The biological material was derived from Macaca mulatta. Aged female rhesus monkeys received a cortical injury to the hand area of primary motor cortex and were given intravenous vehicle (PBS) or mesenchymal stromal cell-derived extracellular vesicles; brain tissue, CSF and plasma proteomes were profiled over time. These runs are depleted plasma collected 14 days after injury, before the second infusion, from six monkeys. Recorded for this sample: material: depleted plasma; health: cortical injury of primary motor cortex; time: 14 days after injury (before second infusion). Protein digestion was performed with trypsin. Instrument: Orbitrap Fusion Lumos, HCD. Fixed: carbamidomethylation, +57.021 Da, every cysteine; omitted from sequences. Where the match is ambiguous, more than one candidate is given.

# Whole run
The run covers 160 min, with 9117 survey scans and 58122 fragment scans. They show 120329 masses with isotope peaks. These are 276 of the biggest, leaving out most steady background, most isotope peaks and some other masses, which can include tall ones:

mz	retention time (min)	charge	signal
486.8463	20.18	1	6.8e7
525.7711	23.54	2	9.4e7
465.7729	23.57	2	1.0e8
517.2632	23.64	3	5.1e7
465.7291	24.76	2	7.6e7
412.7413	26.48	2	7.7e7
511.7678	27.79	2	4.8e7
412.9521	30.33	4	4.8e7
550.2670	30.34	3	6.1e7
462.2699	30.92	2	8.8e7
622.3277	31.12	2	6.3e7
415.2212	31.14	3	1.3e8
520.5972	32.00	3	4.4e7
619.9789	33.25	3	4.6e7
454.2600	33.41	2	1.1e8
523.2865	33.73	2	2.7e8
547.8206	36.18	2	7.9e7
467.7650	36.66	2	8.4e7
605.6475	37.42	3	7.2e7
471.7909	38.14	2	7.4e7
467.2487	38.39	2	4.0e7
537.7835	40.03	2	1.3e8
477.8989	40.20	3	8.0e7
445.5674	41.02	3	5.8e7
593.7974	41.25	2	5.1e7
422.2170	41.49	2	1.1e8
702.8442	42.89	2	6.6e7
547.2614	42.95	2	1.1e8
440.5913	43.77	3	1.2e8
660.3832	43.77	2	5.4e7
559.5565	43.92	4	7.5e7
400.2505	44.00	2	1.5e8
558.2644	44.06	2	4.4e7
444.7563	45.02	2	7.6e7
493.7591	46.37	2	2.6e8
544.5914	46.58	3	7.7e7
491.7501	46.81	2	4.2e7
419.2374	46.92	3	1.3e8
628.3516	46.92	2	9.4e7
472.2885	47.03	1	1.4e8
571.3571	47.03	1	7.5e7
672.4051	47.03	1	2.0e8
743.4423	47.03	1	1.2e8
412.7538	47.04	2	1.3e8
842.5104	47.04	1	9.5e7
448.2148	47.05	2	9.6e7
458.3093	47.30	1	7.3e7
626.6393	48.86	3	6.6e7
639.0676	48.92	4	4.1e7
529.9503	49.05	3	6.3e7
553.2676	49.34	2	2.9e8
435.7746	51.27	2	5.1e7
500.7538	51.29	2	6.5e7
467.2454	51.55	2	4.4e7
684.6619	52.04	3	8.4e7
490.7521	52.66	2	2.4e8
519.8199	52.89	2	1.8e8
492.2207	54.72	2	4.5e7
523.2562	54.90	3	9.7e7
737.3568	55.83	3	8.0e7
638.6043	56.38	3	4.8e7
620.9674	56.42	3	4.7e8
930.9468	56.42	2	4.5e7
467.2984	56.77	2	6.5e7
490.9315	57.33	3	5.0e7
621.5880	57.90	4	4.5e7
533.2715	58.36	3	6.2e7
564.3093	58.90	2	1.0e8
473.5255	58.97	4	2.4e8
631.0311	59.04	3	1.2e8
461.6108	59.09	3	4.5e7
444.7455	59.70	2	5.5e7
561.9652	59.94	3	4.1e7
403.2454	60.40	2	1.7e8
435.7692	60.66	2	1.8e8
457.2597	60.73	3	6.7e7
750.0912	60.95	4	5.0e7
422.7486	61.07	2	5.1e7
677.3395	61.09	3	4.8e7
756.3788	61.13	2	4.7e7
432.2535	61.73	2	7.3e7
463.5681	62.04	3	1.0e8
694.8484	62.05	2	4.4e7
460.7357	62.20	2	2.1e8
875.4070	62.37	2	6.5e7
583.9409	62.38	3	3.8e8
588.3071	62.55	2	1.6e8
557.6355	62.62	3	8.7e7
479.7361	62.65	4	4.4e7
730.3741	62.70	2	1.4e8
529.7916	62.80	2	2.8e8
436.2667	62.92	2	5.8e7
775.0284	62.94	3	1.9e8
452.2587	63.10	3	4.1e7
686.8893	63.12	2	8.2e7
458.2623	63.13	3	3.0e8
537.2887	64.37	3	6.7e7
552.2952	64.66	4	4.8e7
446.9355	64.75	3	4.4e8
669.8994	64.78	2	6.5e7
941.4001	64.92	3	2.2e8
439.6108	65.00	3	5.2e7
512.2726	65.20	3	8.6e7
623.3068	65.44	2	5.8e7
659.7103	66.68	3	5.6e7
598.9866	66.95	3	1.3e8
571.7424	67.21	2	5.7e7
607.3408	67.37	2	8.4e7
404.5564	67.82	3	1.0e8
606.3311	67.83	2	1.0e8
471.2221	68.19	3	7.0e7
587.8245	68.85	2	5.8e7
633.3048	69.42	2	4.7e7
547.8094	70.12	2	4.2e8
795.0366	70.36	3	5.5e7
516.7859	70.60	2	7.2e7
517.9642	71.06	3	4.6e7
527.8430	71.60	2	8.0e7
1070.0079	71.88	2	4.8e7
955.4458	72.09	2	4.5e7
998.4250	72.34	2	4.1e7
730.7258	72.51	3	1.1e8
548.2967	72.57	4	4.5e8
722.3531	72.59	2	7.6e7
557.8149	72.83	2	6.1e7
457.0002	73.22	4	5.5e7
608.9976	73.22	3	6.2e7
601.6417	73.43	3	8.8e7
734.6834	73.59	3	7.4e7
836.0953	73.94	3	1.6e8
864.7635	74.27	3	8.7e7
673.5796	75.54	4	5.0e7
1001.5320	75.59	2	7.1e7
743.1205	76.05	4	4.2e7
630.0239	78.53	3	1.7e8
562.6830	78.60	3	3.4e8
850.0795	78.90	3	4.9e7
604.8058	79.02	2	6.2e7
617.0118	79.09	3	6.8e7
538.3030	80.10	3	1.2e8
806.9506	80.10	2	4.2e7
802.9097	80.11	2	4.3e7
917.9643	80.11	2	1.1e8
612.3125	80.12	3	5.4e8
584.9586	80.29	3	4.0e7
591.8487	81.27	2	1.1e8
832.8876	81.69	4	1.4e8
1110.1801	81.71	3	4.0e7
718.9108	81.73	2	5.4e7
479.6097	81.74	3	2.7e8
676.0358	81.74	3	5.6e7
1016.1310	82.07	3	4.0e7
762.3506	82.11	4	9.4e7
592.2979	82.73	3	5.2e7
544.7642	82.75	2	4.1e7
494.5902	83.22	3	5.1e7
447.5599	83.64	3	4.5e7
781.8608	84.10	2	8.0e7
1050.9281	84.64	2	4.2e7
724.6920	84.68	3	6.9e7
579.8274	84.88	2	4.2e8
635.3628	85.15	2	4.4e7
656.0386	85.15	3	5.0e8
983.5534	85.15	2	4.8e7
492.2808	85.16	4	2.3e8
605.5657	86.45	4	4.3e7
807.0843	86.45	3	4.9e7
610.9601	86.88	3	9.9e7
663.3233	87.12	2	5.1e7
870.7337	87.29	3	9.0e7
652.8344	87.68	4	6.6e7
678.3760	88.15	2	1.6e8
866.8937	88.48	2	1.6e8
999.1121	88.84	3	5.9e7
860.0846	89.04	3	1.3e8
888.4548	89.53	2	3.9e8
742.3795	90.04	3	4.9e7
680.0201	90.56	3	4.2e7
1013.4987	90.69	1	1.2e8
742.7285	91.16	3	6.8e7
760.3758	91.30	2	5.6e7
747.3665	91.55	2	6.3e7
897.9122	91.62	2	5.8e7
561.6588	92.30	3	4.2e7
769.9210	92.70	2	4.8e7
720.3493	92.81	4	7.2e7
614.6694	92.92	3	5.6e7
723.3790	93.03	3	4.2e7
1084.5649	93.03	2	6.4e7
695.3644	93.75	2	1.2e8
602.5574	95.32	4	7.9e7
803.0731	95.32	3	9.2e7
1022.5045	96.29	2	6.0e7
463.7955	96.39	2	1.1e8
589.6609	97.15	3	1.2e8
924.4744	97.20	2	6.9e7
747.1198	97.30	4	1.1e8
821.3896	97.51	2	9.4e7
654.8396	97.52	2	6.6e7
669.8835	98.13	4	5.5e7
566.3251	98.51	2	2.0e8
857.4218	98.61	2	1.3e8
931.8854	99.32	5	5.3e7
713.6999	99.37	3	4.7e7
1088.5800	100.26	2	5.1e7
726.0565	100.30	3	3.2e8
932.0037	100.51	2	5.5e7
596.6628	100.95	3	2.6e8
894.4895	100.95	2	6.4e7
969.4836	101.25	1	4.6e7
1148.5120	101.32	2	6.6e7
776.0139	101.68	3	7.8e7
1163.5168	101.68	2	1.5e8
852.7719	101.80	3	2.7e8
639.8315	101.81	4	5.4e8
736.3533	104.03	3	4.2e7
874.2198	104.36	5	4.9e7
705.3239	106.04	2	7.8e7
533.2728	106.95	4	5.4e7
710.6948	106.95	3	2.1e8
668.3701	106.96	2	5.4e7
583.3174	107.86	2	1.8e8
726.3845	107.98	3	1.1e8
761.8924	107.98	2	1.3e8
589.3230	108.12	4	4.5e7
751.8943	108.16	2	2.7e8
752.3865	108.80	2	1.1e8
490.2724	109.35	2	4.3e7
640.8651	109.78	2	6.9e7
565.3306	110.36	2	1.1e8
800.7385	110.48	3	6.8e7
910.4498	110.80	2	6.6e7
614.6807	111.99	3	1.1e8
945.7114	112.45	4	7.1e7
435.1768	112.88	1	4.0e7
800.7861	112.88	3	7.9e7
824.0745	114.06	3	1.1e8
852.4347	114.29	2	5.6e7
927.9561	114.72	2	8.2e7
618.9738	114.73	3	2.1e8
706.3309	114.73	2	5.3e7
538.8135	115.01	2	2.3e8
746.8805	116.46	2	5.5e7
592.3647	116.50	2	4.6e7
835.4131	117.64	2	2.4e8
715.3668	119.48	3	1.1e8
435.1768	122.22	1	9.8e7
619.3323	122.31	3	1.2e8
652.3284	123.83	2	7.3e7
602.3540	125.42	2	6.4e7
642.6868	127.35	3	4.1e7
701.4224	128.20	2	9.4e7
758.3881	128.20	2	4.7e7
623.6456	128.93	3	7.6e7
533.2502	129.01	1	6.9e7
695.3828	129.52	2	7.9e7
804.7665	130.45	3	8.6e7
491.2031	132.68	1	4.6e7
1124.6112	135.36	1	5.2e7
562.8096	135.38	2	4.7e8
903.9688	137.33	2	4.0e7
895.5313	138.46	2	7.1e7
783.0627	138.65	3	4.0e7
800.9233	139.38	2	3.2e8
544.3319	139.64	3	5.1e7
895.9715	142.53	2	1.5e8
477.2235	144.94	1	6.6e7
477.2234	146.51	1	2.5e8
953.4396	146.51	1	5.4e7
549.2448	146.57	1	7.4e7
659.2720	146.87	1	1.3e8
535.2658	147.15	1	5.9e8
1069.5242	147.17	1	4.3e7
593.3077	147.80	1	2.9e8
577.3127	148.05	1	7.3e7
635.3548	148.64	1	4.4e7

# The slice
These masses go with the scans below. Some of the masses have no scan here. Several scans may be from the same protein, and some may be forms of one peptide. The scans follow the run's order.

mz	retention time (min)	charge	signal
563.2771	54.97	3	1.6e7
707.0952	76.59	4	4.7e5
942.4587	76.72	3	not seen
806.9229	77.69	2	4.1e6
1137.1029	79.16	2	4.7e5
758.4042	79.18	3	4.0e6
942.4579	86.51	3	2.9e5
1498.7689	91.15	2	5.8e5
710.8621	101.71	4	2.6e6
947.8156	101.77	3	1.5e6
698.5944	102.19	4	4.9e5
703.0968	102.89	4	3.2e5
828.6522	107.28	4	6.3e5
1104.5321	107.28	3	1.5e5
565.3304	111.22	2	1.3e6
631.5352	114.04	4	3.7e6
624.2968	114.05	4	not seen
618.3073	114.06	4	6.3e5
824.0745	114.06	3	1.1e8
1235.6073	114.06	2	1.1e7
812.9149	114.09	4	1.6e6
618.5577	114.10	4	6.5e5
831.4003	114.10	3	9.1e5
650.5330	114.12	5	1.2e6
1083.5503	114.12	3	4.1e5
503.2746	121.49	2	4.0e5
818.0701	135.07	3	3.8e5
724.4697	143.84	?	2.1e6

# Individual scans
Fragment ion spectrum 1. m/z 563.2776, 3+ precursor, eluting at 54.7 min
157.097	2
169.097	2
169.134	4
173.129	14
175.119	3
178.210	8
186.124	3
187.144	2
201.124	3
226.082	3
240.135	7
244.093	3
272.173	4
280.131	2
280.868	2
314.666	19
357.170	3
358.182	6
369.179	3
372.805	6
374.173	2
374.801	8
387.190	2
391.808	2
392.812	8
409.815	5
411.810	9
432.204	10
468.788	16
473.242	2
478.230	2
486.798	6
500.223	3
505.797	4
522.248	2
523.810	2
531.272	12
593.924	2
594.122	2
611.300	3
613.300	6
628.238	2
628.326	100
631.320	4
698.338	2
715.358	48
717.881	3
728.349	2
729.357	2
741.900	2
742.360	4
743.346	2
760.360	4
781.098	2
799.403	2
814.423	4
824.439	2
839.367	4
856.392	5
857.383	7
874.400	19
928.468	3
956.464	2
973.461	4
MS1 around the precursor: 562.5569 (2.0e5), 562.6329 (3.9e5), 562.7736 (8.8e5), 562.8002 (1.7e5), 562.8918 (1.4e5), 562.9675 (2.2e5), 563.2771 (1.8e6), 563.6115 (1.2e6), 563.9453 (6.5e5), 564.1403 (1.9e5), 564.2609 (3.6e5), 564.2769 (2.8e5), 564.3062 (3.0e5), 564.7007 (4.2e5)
Peak assignments: -
First choice: no peptide assigned

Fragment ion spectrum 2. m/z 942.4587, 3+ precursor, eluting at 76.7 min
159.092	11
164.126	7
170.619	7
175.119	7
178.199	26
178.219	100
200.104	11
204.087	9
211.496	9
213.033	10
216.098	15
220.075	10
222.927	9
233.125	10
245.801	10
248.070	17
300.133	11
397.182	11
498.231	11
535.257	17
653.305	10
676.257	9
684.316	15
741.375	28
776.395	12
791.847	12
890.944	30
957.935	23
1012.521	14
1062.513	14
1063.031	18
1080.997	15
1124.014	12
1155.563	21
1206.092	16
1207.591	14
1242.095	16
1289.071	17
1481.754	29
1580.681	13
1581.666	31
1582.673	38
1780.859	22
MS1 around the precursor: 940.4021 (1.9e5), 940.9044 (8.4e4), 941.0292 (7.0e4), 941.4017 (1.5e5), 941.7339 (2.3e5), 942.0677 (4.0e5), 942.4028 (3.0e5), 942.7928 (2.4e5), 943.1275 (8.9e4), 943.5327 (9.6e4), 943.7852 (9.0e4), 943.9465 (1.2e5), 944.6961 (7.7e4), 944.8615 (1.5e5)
Peak assignments:
ion	m/z
y4	535.257
y7	776.395
y13	1481.754
y13++	741.375
y15	1780.859
y15++	890.944
y18++	1062.513
y19++	1155.563
y20++	1206.092
b3	216.098
b5-H2O	397.182
b6-H2O	498.231
b7-H2O	684.316
b20-NH3++	1080.997
immonium W	159.092
First choice: SGAQATWTELPW(+15.99)PHEKVDGALCVEK
Conf.: very low, 35%
Not ruled out: SGAQATWTELP(+15.99)WPHEKVDGALCVEK, very low, 5%
Source protein: Hemopexin (EGK_06541, G7NE15), if the peptide is right

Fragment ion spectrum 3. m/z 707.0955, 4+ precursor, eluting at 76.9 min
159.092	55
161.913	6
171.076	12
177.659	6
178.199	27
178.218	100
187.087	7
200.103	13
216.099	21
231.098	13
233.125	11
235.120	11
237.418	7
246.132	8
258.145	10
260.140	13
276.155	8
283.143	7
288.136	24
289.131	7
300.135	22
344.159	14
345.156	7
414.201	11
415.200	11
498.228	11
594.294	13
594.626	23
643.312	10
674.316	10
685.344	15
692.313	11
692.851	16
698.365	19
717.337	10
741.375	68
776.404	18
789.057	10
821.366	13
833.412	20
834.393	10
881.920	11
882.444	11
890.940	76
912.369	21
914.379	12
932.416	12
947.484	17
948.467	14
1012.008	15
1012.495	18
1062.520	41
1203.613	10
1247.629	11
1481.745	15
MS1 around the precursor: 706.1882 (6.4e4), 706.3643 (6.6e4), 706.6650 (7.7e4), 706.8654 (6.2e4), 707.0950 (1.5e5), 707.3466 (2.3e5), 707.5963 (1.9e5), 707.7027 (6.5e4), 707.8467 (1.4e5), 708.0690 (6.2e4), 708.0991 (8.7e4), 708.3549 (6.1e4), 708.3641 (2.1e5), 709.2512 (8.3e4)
Peak assignments:
ion	m/z
y2	276.155
y7	776.404
y11	1247.629
y12++	692.851
y13	1481.745
y13++	741.375
y15++	890.940
y15+++	594.294
y16++	947.484
y17++	1012.008
y18++	1062.520
b3	216.099
b4	344.159
b5	415.200
b9	932.416
y2-H2O	258.145
y14-H2O++	833.412
y15-H2O++	881.920
b6-H2O	498.228
int. AQ	200.103
int. TE	231.098
int. PH	235.120
int. TW-CO	260.140
int. TW	288.136
int. PW(+15.99)	300.135
immonium W	159.092
y15+++ M+1	594.626
First choice: SGAQATWTELPW(+15.99)PHEKVDGALCVEK
Conf.: moderate, 65%
Not ruled out: SGAQATWTELP(+15.99)WPHEKVDGALCVEK, very low, 10%
Source protein: Hemopexin (EGK_06541, G7NE15), if the peptide is right

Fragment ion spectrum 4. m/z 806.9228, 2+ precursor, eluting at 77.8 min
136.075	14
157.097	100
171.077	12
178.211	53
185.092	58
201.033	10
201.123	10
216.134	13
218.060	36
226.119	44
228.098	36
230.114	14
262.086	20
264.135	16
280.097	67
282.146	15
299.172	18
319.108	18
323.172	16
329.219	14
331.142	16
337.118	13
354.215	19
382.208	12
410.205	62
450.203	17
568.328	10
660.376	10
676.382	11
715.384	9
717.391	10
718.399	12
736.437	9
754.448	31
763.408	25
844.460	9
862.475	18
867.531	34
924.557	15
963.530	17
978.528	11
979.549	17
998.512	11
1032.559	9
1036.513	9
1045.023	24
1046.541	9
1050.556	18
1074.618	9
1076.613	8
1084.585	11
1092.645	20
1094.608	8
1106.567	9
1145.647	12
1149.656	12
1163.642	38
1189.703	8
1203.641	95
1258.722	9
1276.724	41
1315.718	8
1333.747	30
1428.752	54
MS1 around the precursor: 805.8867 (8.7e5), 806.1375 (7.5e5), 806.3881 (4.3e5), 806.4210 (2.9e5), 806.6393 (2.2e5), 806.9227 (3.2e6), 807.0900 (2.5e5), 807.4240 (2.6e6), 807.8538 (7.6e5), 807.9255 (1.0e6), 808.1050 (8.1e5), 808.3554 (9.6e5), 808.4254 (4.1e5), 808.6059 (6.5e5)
Peak assignments:
ion	m/z
y2	280.097
y3	337.118
y4	450.203
y9	978.528
y11	1203.641
y13	1428.752
b2	185.092
b3	282.146
b4	410.205
b7	763.408
b7++	382.208
b8	862.475
b9	963.530
b10	1050.556
b11	1163.642
b12	1276.724
b13	1333.747
y2-H2O	262.086
y3-H2O	319.108
b3-H2O	264.135
b8-H2O	844.460
b10-H2O	1032.559
b12-H2O	1258.722
a2	157.097
int. VT	201.123
int. GC	218.060
int. PQ	226.119
int. PPQ	323.172
int. KVT	329.219
int. LGC	331.142
int. PQK	354.215
int. PPQPQK	676.382
First choice: SPPQPQKVTSLLGCT
Conf.: very high, 99%
Source protein: Hemopexin (EGK_06541, G7NE15)

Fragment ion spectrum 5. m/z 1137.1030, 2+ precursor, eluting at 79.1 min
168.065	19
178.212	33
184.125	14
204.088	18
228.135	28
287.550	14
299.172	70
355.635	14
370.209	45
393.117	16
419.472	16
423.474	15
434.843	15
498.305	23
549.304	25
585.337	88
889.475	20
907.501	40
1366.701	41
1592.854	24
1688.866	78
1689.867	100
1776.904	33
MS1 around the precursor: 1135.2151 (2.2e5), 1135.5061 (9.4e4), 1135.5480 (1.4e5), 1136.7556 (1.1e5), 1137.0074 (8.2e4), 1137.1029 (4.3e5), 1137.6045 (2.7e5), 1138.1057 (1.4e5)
Peak assignments:
ion	m/z
y12	1366.701
y15	1688.866
b2	228.135
b3	299.172
b4	370.209
b5	498.305
b6	585.337
b9	907.501
y15 M+1	1689.867
First choice: LNAAKSPPQPQKVTSLLGCTY
Conf.: high, 90%
Source protein: Hemopexin (EGK_06541, G7NE15)

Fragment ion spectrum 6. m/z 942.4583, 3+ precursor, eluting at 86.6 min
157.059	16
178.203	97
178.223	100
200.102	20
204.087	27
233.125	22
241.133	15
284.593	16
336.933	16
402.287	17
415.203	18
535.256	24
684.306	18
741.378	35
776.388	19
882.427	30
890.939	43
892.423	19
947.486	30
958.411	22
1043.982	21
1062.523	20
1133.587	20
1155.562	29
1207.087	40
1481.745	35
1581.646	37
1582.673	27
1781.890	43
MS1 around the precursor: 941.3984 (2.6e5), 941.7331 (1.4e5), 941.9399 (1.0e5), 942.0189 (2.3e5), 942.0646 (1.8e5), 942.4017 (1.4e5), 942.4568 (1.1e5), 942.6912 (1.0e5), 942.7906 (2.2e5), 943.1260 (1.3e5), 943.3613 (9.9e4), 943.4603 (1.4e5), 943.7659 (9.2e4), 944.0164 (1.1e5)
Peak assignments:
ion	m/z
y4	535.256
y7	776.388
y13	1481.745
y13++	741.378
y15++	890.939
y16++	947.486
y18++	1062.523
y19++	1155.562
y15-NH3++	882.427
b7-H2O	684.306
First choice: SGAQATWTELPW(+15.99)PHEKVDGALCVEK
Conf.: very low, 35%
Not ruled out: SGAQATWTELP(+15.99)WPHEKVDGALCVEK, very low, 5%
Source protein: Hemopexin (EGK_06541, G7NE15), if the peptide is right

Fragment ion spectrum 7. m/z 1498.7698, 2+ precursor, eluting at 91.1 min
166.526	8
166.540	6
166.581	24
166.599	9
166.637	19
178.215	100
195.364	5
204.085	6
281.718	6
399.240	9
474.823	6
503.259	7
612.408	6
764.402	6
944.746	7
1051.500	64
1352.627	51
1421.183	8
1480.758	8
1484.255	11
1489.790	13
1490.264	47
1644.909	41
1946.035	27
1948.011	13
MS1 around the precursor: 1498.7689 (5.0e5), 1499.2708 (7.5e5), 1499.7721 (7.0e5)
Peak assignments:
ion	m/z
y5	503.259
y10	1051.500
y13	1352.627
b3	399.240
b15	1644.909
b18	1946.035
precursor-NH3++	1490.264
First choice: RLEKEVGSPHGIILDSVDAAFVCPGSSR
Conf.: low, 60%
Source protein: Hemopexin (EGK_06541, G7NE15), if the peptide is right

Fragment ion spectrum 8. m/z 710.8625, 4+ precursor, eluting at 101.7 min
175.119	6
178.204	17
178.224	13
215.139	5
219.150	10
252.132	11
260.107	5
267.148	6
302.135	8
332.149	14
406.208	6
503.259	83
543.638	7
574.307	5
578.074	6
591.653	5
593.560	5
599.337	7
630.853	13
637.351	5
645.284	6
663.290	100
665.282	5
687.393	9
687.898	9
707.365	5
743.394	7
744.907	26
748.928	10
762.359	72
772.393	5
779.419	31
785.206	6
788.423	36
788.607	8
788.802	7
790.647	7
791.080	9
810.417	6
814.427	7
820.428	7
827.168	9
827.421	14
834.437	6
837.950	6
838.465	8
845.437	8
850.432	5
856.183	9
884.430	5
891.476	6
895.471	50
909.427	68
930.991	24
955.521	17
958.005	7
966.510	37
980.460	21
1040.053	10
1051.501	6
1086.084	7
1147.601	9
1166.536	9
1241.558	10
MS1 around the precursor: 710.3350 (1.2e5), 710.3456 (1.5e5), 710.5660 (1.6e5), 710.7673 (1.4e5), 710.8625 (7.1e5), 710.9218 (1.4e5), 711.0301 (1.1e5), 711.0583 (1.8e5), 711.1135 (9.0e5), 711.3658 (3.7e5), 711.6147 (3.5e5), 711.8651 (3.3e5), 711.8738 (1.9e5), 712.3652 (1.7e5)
Peak assignments:
ion	m/z
y1	175.119
y4	406.208
y5	503.259
y5++	252.132
y6	663.290
y6++	332.149
y7	762.359
y8	909.427
y9	980.460
y10	1051.501
y11	1166.536
b5	599.337
b7	743.394
b11	1147.601
b11++	574.307
b12++	630.853
b13++	687.393
b14++	744.907
b15++	788.423
b16++	837.950
b17++	895.471
b18++	930.991
b19++	966.510
b20++	1040.053
y6-H2O	645.284
b15-H2O++	779.419
b19-NH3++	958.005
a2	215.139
int. VC	260.107
int. DSV	302.135
b13++ M+1	687.898
First choice: LEKEVGSPHGIILDSVDAAFVCPGSSR
Conf.: very high, 99%
Source protein: Hemopexin (EGK_06541, G7NE15)

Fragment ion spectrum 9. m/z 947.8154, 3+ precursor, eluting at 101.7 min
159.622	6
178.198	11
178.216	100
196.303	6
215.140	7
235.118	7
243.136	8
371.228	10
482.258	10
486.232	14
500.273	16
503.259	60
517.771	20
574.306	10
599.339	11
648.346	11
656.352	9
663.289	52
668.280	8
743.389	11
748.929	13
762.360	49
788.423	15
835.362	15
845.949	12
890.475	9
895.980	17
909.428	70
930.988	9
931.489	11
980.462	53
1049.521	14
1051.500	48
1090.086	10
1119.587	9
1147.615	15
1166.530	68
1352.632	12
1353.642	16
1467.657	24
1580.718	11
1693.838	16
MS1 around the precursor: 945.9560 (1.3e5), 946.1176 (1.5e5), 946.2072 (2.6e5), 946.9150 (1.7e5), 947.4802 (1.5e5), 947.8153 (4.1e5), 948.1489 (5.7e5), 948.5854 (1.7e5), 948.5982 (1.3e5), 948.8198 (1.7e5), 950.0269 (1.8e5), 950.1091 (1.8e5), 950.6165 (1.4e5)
Peak assignments:
ion	m/z
y5	503.259
y6	663.289
y7	762.360
y8	909.428
y9	980.462
y10	1051.500
y11	1166.530
y13	1352.632
y14	1467.657
y15	1580.718
y16	1693.838
y20++	1049.521
b2	243.136
b3	371.228
b4	500.273
b5	599.339
b6	656.352
b7	743.389
b10++	517.771
b11	1147.615
b11++	574.306
b15++	788.423
b18++	930.988
y5-NH3	486.232
b4-H2O	482.258
a2	215.140
int. PH	235.118
b18++ M+1	931.489
y13 M+1	1353.642
First choice: LEKEVGSPHGIILDSVDAAFVCPGSSR isolated at M+1
Conf.: very high, 99%
Source protein: Hemopexin (EGK_06541, G7NE15)

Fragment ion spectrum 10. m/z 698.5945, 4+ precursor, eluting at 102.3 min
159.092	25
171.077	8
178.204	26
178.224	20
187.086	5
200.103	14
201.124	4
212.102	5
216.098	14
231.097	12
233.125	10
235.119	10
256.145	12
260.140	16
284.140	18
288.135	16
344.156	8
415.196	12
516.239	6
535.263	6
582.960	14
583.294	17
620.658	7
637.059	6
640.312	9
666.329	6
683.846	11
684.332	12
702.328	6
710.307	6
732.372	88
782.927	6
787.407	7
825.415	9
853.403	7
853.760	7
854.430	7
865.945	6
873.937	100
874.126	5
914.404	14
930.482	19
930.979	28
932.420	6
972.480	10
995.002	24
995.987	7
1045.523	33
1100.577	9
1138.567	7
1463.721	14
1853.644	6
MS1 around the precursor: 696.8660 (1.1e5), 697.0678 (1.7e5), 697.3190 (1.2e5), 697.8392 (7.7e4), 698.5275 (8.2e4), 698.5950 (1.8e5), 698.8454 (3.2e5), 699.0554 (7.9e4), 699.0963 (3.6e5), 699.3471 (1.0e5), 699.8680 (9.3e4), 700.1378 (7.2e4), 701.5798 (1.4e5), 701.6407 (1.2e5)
Peak assignments:
ion	m/z
y4	535.263
y9	972.480
y10	1100.577
y12++	683.846
y13	1463.721
y13++	732.372
y14++	825.415
y15++	873.937
y15+++	582.960
y16++	930.482
y16+++	620.658
y17++	995.002
y18++	1045.523
y19++	1138.567
b3	216.098
b4	344.156
b5	415.196
b6	516.239
b7	702.328
b9	932.420
b17+++	640.312
b9-H2O	914.404
int. AQ	200.103
int. TE	231.097
int. PH	235.119
int. PW-CO	256.145
int. TW-CO	260.140
int. PW	284.140
int. TW	288.135
immonium W	159.092
y15+++ M+1	583.294
y16++ M+1	930.979
First choice: SGAQATWTELPWPHEKVD(-18.01)GALCVEK
Conf.: moderate, 80%
Source protein: Hemopexin (EGK_06541, G7NE15), if the peptide is right

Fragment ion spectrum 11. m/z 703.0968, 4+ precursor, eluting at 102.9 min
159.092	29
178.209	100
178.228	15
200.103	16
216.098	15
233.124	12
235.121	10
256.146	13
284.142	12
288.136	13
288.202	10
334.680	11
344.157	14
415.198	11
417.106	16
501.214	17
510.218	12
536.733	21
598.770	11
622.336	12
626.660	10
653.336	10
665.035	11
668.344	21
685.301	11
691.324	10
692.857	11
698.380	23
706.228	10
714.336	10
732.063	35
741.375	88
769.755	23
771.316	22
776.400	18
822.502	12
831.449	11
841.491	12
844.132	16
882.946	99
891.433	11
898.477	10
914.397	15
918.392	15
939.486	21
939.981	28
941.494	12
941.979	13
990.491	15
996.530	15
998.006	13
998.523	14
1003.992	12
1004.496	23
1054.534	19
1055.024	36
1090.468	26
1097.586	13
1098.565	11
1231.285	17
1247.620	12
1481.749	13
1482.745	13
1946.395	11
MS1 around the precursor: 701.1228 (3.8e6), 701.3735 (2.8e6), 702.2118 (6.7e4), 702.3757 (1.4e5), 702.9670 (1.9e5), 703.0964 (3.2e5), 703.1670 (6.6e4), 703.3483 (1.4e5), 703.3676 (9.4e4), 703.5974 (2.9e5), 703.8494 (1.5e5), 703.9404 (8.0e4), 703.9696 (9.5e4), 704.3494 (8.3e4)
Peak assignments:
ion	m/z
y7	776.400
y8	891.433
y9	990.491
y11	1247.620
y12++	692.857
y13	1481.749
y13++	741.375
y15++	882.946
y16++	939.486
y16+++	626.660
y17++	1003.992
y18++	1054.534
b3	216.098
b4	344.157
b5	415.198
b7-NH3	685.301
b9-H2O	914.397
immonium W	159.092
y16++ M+1	939.981
y17++ M+1	1004.496
y13 M+1	1482.745
First choice: SGAQATWTELPWPHEKVDGALCVEK
Conf.: very high, 99%
Source protein: Hemopexin (EGK_06541, G7NE15)

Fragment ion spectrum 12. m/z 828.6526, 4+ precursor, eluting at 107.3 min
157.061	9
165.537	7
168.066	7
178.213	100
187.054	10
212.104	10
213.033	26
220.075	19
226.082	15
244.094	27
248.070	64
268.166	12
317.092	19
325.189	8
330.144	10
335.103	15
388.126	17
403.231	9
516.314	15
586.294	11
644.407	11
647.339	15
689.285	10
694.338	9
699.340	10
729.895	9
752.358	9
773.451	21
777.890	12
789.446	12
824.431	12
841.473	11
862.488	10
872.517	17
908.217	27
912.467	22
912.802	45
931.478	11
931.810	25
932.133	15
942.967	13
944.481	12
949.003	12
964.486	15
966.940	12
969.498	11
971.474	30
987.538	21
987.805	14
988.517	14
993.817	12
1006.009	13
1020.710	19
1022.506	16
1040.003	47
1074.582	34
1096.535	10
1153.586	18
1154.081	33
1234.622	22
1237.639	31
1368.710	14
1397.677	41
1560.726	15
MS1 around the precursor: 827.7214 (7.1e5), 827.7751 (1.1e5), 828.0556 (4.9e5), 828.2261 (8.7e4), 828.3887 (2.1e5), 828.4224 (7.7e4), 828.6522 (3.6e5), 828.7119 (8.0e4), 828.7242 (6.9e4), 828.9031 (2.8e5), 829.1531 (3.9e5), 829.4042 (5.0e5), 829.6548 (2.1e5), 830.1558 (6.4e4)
Peak assignments:
ion	m/z
y4	403.231
y5	516.314
y6	644.407
y7	773.451
y8	872.517
y9	987.538
y10	1074.582
y11	1237.639
y12	1397.677
y12++	699.340
y13	1560.726
y16++	942.967
y17++	971.474
y18++	1040.003
y19++	1096.535
y21++	1234.622
y24+++	912.467
y25+++	931.478
y26+++	969.498
b2	248.070
b3	335.103
b3-H2O	317.092
b4-H2O	388.126
a2	220.075
int. PN	212.104
int. PGL	268.166
int. PNL	325.189
int. SANG	330.144
y24+++ M+1	912.802
y25+++ M+1	931.810
First choice: SCSANGPGLYLIHGPNLYCYSDVEKLNAAK
Conf.: very high, 99%
Source protein: Hemopexin (EGK_06541, G7NE15)

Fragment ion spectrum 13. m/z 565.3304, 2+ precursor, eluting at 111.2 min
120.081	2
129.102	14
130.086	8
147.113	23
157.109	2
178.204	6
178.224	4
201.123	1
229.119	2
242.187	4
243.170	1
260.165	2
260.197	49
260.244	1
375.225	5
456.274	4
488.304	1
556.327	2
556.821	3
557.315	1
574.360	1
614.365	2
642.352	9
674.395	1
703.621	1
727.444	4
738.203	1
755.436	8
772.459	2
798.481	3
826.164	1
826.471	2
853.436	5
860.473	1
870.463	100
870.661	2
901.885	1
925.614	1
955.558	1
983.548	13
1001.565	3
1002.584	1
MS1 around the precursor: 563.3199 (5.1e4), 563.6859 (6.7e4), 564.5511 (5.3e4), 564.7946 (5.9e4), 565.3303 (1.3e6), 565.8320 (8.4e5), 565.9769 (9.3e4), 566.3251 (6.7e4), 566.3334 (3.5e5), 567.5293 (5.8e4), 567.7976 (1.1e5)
Peak assignments:
ion	m/z
y1	147.113
y2	260.197
y3	375.225
y4	488.304
y5	674.395
y6	860.473
b3	456.274
b4	642.352
b5	755.436
b6	870.463
b7	983.548
y1-H2O	129.102
y1-NH3	130.086
y2-H2O	242.187
y2-NH3	243.170
b6-NH3	853.436
a5	727.444
a7	955.558
precursor-H2O++	556.327
precursor-NH3++	556.821
int. LD-CO	201.123
int. LD	229.119
First choice: RLWWLDLK
Conf.: very high, 99%
Source protein: Hemopexin (EGK_06541, G7NE15)

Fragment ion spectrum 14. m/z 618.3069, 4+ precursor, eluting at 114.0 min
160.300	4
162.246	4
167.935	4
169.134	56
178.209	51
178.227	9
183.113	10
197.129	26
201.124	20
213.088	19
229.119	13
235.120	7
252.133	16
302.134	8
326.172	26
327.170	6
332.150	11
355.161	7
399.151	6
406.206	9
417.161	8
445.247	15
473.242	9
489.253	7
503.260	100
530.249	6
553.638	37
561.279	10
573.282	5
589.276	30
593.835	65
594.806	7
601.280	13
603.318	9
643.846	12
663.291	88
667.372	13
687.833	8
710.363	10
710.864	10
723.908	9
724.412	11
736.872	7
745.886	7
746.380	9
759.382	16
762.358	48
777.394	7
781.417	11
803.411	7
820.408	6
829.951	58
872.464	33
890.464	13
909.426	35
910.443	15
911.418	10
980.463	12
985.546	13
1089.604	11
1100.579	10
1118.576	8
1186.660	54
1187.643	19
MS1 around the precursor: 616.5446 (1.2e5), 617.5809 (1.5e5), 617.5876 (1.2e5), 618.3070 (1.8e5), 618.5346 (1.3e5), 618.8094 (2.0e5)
Compared with scan 8, this peptide measures about 370.22 Da lighter. Recurring here: scan 8's y4, y5, y5++, y6, y6++, y7, y8 and y9. Moved by the same mass, divided by the ion's charge: scan 8's b5 to 229.119 (b2 here), b11 to 777.394 (b8 here), b15++ to 603.318 (b12++ here), b17++ to 710.363 (b14++ here), b18++ to 745.886 (b15++ here).
Peak assignments:
ion	m/z
y4	406.206
y5	503.260
y5++	252.133
y6	663.291
y6++	332.150
y7	762.358
y8	909.426
y9	980.463
y22++++	561.279
b2	229.119
b8	777.394
b9	890.464
b11	1118.576
b12++	603.318
b14++	710.363
b15++	745.886
b4-H2O	355.161
b6-H2O	589.276
b8-H2O	759.382
b9-H2O	872.464
b10-H2O	985.546
b11-H2O	1100.579
b13-H2O++	643.846
b15-H2O++	736.872
a2	201.124
int. PH	235.120
int. DSV	302.134
int. DSVD	417.161
b14++ M+1	710.864
First choice: EVGSPHGIILDSVDAAFVCPGSSR
Conf.: very high, 99%
Source protein: Hemopexin (EGK_06541, G7NE15)

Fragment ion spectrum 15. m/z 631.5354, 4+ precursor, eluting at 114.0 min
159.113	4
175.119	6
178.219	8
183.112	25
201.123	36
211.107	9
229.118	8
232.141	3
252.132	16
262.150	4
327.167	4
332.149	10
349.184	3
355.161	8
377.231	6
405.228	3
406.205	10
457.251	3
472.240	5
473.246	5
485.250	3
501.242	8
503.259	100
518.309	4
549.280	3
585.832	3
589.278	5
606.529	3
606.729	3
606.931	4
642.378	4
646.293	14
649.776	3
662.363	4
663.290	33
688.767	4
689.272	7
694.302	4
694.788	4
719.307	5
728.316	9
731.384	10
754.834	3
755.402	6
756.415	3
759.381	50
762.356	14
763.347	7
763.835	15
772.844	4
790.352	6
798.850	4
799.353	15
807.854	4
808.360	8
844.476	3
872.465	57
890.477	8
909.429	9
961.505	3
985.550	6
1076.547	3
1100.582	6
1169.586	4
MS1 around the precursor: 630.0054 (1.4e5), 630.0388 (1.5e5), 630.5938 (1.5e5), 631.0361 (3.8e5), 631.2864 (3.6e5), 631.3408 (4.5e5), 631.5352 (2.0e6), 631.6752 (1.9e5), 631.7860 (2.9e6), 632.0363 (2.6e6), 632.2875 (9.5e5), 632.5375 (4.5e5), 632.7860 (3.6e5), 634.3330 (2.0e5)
Peak assignments:
ion	m/z
y1	175.119
y2	262.150
y3	349.184
y4	406.205
y5	503.259
y5++	252.132
y6	663.290
y6++	332.149
y7	762.356
y8	909.429
b2	229.118
b9	890.477
b16++	807.854
y5-H2O	485.250
b2-H2O	211.107
b4-H2O	355.161
b6-H2O	589.278
b7-H2O	646.293
b8-H2O	759.381
b9-H2O	872.465
b10-H2O	985.550
b16-H2O++	798.850
a2	201.123
int. PHGI	405.228
int. PHGII	518.309
b16++ M+1	808.360
First choice: EVGSPHGIILDSVDAAFVCPGSSR plus an iron(III) ion in place of three protons (+52.911 Da), site not determined
Conf.: low, 40%
Source protein: Hemopexin (EGK_06541, G7NE15), if the peptide is right

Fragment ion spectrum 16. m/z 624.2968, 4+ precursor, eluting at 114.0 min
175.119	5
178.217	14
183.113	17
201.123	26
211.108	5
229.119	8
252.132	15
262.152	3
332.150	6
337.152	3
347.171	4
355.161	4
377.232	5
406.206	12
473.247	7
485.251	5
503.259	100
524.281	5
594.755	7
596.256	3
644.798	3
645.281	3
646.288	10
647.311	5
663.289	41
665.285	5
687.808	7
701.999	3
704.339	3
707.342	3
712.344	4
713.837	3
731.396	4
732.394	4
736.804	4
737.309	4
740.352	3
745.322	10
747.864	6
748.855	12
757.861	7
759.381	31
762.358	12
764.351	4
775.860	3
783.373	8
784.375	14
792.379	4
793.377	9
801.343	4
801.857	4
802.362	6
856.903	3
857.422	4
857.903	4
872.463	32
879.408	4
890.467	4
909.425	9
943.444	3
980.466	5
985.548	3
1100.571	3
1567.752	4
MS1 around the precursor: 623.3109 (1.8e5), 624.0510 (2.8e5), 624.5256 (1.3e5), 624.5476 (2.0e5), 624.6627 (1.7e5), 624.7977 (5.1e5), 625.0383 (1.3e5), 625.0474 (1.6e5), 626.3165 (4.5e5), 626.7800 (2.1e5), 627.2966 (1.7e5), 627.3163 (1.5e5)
Peak assignments:
ion	m/z
y1	175.119
y2	262.152
y4	406.206
y5	503.259
y5++	252.132
y6	663.289
y6++	332.150
y7	762.358
y8	909.425
y9	980.466
y12++	645.281
b2	229.119
b9	890.467
b15++	757.861
b16++	793.377
y5-H2O	485.251
y14-H2O++	737.309
b2-H2O	211.108
b4-H2O	355.161
b8-H2O	759.381
b9-H2O	872.463
b10-H2O	985.548
b11-H2O	1100.571
b15-H2O++	748.855
b16-H2O++	784.375
b17-H2O++	857.903
a2	201.123
First choice: EVGSPHGIILDSVDAAFVCPGSSR, carrying an aluminium ion in place of three protons (+23.958 Da) at an undetermined site
Conf.: low, 40%
Source protein: Hemopexin (EGK_06541, G7NE15), if the peptide is right

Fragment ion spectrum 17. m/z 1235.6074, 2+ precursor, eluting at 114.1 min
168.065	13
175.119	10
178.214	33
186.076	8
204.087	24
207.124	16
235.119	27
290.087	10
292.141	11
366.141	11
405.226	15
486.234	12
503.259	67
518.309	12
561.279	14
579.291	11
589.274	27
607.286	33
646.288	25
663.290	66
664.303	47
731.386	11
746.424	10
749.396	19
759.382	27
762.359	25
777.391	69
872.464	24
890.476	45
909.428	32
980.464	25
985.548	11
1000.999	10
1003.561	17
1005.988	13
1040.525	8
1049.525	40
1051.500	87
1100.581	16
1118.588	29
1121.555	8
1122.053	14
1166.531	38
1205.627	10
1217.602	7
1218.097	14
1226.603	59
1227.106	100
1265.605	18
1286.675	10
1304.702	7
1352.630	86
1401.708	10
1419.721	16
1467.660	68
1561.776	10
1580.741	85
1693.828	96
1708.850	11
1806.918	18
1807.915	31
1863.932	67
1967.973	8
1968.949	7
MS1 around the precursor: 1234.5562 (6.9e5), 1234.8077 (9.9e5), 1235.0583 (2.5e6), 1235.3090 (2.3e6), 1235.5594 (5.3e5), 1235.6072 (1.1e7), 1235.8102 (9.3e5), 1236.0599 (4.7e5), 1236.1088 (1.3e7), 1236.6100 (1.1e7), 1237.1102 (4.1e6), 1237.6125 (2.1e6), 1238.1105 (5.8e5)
The same neutral mass as scan 14, in a different charge state and at about the same time. Recurring here: scan 14's b8, b9, b11, y5, y6, y7, y8 and y9.
Peak assignments:
ion	m/z
y1	175.119
y5	503.259
y6	663.290
y7	762.359
y8	909.428
y9	980.464
y10	1051.500
y11	1166.531
y12	1265.605
y13	1352.630
y14	1467.660
y15	1580.741
y16	1693.828
y17	1806.918
y18	1863.932
y19++	1000.999
y20++	1049.525
y22++	1121.555
b6	607.286
b7	664.303
b8	777.391
b9	890.476
b10	1003.561
b11	1118.588
b12	1205.627
b14	1419.721
b17	1708.850
b18	1807.915
b19	1967.973
y5-NH3	486.234
y20-H2O++	1040.525
b6-H2O	589.274
b8-H2O	759.382
b9-H2O	872.464
b10-H2O	985.548
b11-H2O	1100.581
b13-H2O	1286.675
b14-H2O	1401.708
a6	579.291
a8	749.396
precursor-H2O++	1226.603
precursor-NH3++	1227.106
int. PH-CO	207.124
int. PH	235.119
int. PHG	292.141
int. PHGI	405.226
int. PHGII	518.309
y22++ M+1	1122.053
First choice: EVGSPHGIILDSVDAAFVCPGSSR
Conf.: very high, 99%
Source protein: Hemopexin (EGK_06541, G7NE15)

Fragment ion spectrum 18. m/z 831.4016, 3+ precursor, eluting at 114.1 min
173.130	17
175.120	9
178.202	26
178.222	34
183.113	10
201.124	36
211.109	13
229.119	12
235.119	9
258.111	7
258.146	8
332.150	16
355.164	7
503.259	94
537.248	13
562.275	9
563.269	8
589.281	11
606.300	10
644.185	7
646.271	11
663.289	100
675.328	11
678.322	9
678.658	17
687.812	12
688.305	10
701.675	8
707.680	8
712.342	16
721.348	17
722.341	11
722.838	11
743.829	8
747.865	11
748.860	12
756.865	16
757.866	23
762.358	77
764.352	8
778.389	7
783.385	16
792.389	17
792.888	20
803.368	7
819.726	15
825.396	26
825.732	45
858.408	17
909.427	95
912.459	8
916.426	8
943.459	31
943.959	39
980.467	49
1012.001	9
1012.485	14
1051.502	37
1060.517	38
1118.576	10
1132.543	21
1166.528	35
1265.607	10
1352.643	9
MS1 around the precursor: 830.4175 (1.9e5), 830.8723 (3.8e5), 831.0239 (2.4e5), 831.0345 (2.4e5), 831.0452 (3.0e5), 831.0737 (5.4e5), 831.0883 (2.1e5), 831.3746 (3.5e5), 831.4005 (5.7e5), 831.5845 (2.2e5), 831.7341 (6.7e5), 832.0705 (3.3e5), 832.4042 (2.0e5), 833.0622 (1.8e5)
Peak assignments: -
First choice: no peptide assigned

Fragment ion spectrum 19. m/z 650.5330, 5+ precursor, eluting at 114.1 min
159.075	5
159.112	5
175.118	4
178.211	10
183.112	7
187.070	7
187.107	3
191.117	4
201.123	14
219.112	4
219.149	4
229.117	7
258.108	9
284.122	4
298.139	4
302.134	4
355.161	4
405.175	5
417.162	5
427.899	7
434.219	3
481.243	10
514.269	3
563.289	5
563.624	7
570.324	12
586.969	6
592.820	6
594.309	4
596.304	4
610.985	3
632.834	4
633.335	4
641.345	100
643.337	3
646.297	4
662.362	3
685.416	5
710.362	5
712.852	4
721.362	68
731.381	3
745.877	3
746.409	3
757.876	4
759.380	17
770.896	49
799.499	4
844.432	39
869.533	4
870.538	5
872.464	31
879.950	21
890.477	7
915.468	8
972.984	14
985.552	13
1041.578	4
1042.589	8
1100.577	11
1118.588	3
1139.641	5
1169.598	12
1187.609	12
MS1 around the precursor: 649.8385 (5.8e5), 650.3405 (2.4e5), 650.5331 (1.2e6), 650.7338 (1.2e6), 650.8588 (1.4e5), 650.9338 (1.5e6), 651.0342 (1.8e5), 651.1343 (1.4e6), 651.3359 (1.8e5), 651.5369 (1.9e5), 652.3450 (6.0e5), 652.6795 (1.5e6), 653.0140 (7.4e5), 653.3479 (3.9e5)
Against scan 17, this peptide measures about 778.43 Da heavier. Shared peaks include that scan's b9, b11 and y1.
Peak assignments:
ion	m/z
y1	175.118
y4	434.219
y11++	592.820
y12++	641.345
y12+++	427.899
y13++	721.362
y13+++	481.243
y14++	770.896
y14+++	514.269
y15++	844.432
y15+++	563.289
y16++	879.950
y16+++	586.969
y17++	915.468
y18++	972.984
b2	229.117
b9	890.477
b11	1118.588
b14++	710.362
b15++	745.877
y12-NH3++	632.834
y13-NH3++	712.852
b4-H2O	355.161
b7-H2O	646.297
b8-H2O	759.380
b9-H2O	872.464
b10-H2O	985.552
b11-H2O	1100.577
b12-H2O	1187.609
b12-H2O++	594.309
a2	201.123
int. DA-CO	159.075
int. SV-CO	159.112
int. DA	187.070
int. SV	187.107
int. AF-CO	191.117
int. AF	219.112
int. DAA	258.108
int. DSV-H2O	284.122
int. DSV	302.134
int. DAAF	405.175
int. DSVD	417.162
y15+++ M+1	563.624
y12-NH3++ M+1	633.335
First choice: EVGSPHGIILDSVDAAFVCPGSSRLHIMAGR
Conf.: high, 90%
Source protein: Hemopexin (EGK_06541, G7NE15)

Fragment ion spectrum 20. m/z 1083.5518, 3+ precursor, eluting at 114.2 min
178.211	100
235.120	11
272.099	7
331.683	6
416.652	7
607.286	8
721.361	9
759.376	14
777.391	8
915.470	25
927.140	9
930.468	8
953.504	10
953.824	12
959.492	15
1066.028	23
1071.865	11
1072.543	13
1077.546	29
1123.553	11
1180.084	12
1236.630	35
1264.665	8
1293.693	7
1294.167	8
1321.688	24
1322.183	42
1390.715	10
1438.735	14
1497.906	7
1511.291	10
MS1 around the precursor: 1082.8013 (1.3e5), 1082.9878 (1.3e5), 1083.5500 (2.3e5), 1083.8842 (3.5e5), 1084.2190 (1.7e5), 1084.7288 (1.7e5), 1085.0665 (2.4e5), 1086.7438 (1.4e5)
Compared with scan 17, the neutral mass is about 778.43 Da heavier. The peaks in common include scan 17's b6 and b8. Shifted by that mass, divided by the ion's charge: scan 17's y20++ to 1438.735 (y27++ here).
Peak assignments:
ion	m/z
y13++	721.361
y17++	915.470
y20++	1066.028
y21++	1123.553
y22++	1180.084
y23++	1236.630
y25++	1321.688
y27++	1438.735
b6	607.286
b8	777.391
y12-NH3	1264.665
b8-H2O	759.376
precursor-H2O+++	1077.546
int. PH	235.120
y25++ M+1	1322.183
First choice: EVGSPHGIILDSVDAAFVCPGSSRLHIMAGR
Conf.: high, 90%
Source protein: Hemopexin (EGK_06541, G7NE15)

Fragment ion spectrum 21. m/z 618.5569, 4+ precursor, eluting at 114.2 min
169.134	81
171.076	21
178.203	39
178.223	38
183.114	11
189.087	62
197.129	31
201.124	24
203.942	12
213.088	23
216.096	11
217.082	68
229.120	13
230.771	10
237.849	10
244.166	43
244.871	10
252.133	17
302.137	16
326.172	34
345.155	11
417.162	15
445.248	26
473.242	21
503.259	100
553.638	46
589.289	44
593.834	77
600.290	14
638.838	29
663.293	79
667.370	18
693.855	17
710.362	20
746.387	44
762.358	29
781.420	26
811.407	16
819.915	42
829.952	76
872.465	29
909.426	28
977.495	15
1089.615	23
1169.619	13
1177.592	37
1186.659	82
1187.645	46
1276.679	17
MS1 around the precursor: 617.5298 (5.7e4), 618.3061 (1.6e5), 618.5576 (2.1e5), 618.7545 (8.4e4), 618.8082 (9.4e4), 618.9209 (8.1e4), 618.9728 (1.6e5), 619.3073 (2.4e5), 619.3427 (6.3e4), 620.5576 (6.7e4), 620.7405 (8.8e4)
Peak assignments:
ion	m/z
y5	503.259
y5++	252.133
y6	663.293
y7	762.358
y8	909.426
b2	229.120
b14++	710.362
b9-H2O	872.465
a2	201.124
int. DSV	302.137
int. DSVD	417.162
First choice: EVGSPHGIILDSVDAAFVCPGSSR isolated at M+1
Conf.: high, 90%
Source protein: Hemopexin (EGK_06541, G7NE15)

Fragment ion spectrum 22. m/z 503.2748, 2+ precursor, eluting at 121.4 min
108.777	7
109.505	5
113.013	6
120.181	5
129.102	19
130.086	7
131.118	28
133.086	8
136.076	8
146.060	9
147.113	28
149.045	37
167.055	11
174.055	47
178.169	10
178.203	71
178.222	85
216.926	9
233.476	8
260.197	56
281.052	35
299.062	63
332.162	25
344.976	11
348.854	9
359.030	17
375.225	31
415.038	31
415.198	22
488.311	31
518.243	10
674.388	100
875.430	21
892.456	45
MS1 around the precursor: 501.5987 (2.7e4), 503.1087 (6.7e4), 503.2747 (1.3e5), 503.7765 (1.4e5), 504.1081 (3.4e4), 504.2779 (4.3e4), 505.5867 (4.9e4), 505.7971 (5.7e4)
Against scan 13, this peptide measures about 124.11 Da lighter. Shared peaks include scan 13's y1, y2, y3, y4 and y5. Moved by the same mass: scan 13's b3 to 332.162 (b2 here), b4 to 518.243 (b3 here).
Peak assignments:
ion	m/z
y1	147.113
y2	260.197
y3	375.225
y4	488.311
y5	674.388
y6	892.456
b2	332.162
b3	518.243
y1-H2O	129.102
y1-NH3	130.086
y6-NH3	875.430
int. WLD	415.198
First choice: LW(+31.99)WLDLK
Conf.: high, 90%
Source protein: Hemopexin (EGK_06541, G7NE15)

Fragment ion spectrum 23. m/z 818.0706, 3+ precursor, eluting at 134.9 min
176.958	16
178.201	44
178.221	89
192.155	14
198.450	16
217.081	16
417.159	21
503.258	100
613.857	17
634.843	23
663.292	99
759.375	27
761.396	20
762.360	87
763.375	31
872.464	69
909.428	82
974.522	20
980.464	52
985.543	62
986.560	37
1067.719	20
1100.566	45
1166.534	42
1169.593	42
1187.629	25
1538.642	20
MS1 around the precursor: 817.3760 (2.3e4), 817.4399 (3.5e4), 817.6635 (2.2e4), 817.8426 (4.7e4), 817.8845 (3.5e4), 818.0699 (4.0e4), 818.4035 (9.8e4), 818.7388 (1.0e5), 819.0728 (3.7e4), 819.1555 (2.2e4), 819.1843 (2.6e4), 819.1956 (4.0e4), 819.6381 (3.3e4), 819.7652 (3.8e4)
Peak assignments: -
First choice: unassigned

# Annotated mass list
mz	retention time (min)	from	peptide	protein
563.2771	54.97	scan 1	unknown	-
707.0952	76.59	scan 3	SGAQATWTELPW(+15.99)PHEKVDGALCVEK (uncertain)	Hemopexin (G7NE15), if the peptide is right
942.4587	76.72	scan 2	SGAQATWTELPW(+15.99)PHEKVDGALCVEK (only a guess)	Hemopexin (G7NE15), if the peptide is right
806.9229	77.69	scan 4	SPPQPQKVTSLLGCT	Hemopexin (G7NE15)
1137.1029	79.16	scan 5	LNAAKSPPQPQKVTSLLGCTY	Hemopexin (G7NE15)
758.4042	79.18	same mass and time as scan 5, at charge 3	LNAAKSPPQPQKVTSLLGCTY	Hemopexin (G7NE15)
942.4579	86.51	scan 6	SGAQATWTELPW(+15.99)PHEKVDGALCVEK (only a guess)	Hemopexin (G7NE15), if the peptide is right
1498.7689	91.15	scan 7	RLEKEVGSPHGIILDSVDAAFVCPGSSR (uncertain)	Hemopexin (G7NE15), if the peptide is right
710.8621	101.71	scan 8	LEKEVGSPHGIILDSVDAAFVCPGSSR	Hemopexin (G7NE15)
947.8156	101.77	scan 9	LEKEVGSPHGIILDSVDAAFVCPGSSR isolated at M+1	Hemopexin (G7NE15)
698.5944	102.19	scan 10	SGAQATWTELPWPHEKVD(-18.01)GALCVEK (uncertain)	Hemopexin (G7NE15), if the peptide is right
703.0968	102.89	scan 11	SGAQATWTELPWPHEKVDGALCVEK	Hemopexin (G7NE15)
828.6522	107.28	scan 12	SCSANGPGLYLIHGPNLYCYSDVEKLNAAK	Hemopexin (G7NE15)
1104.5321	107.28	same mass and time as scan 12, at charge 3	SCSANGPGLYLIHGPNLYCYSDVEKLNAAK	Hemopexin (G7NE15)
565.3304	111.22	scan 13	RLWWLDLK	Hemopexin (G7NE15)
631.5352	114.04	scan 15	EVGSPHGIILDSVDAAFVCPGSSR with an iron(III) ion in place of three protons (+52.911 Da); the site is not settled (only a guess)	Hemopexin (G7NE15), if the peptide is right
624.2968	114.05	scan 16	EVGSPHGIILDSVDAAFVCPGSSR and an aluminium ion in place of three protons (+23.958 Da), position not fixed by the fragments (only a guess)	Hemopexin (G7NE15), if the peptide is right
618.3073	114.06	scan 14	EVGSPHGIILDSVDAAFVCPGSSR	Hemopexin (G7NE15)
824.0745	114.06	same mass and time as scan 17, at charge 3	EVGSPHGIILDSVDAAFVCPGSSR	Hemopexin (G7NE15)
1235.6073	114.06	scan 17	EVGSPHGIILDSVDAAFVCPGSSR	Hemopexin (G7NE15)
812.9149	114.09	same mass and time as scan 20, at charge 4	EVGSPHGIILDSVDAAFVCPGSSRLHIMAGR	Hemopexin (G7NE15)
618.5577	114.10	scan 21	EVGSPHGIILDSVDAAFVCPGSSR isolated at M+1	Hemopexin (G7NE15)
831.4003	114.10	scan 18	unknown	-
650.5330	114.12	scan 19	EVGSPHGIILDSVDAAFVCPGSSRLHIMAGR	Hemopexin (G7NE15)
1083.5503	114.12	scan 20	EVGSPHGIILDSVDAAFVCPGSSRLHIMAGR	Hemopexin (G7NE15)
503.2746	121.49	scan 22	LW(+31.99)WLDLK	Hemopexin (G7NE15)
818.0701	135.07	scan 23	unknown	-
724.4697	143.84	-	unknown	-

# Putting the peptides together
- Scans 4, 5, 8, 9, 11, 12, 13, 14, 17, 19, 20, 21 and 22: 9 peptides of Hemopexin (EGK_06541, G7NE15). These scans cover residues 345-411 and 417-462 of its 462 residues. Scans 2, 3, 6, 7, 10, 15 and 16 may belong here too.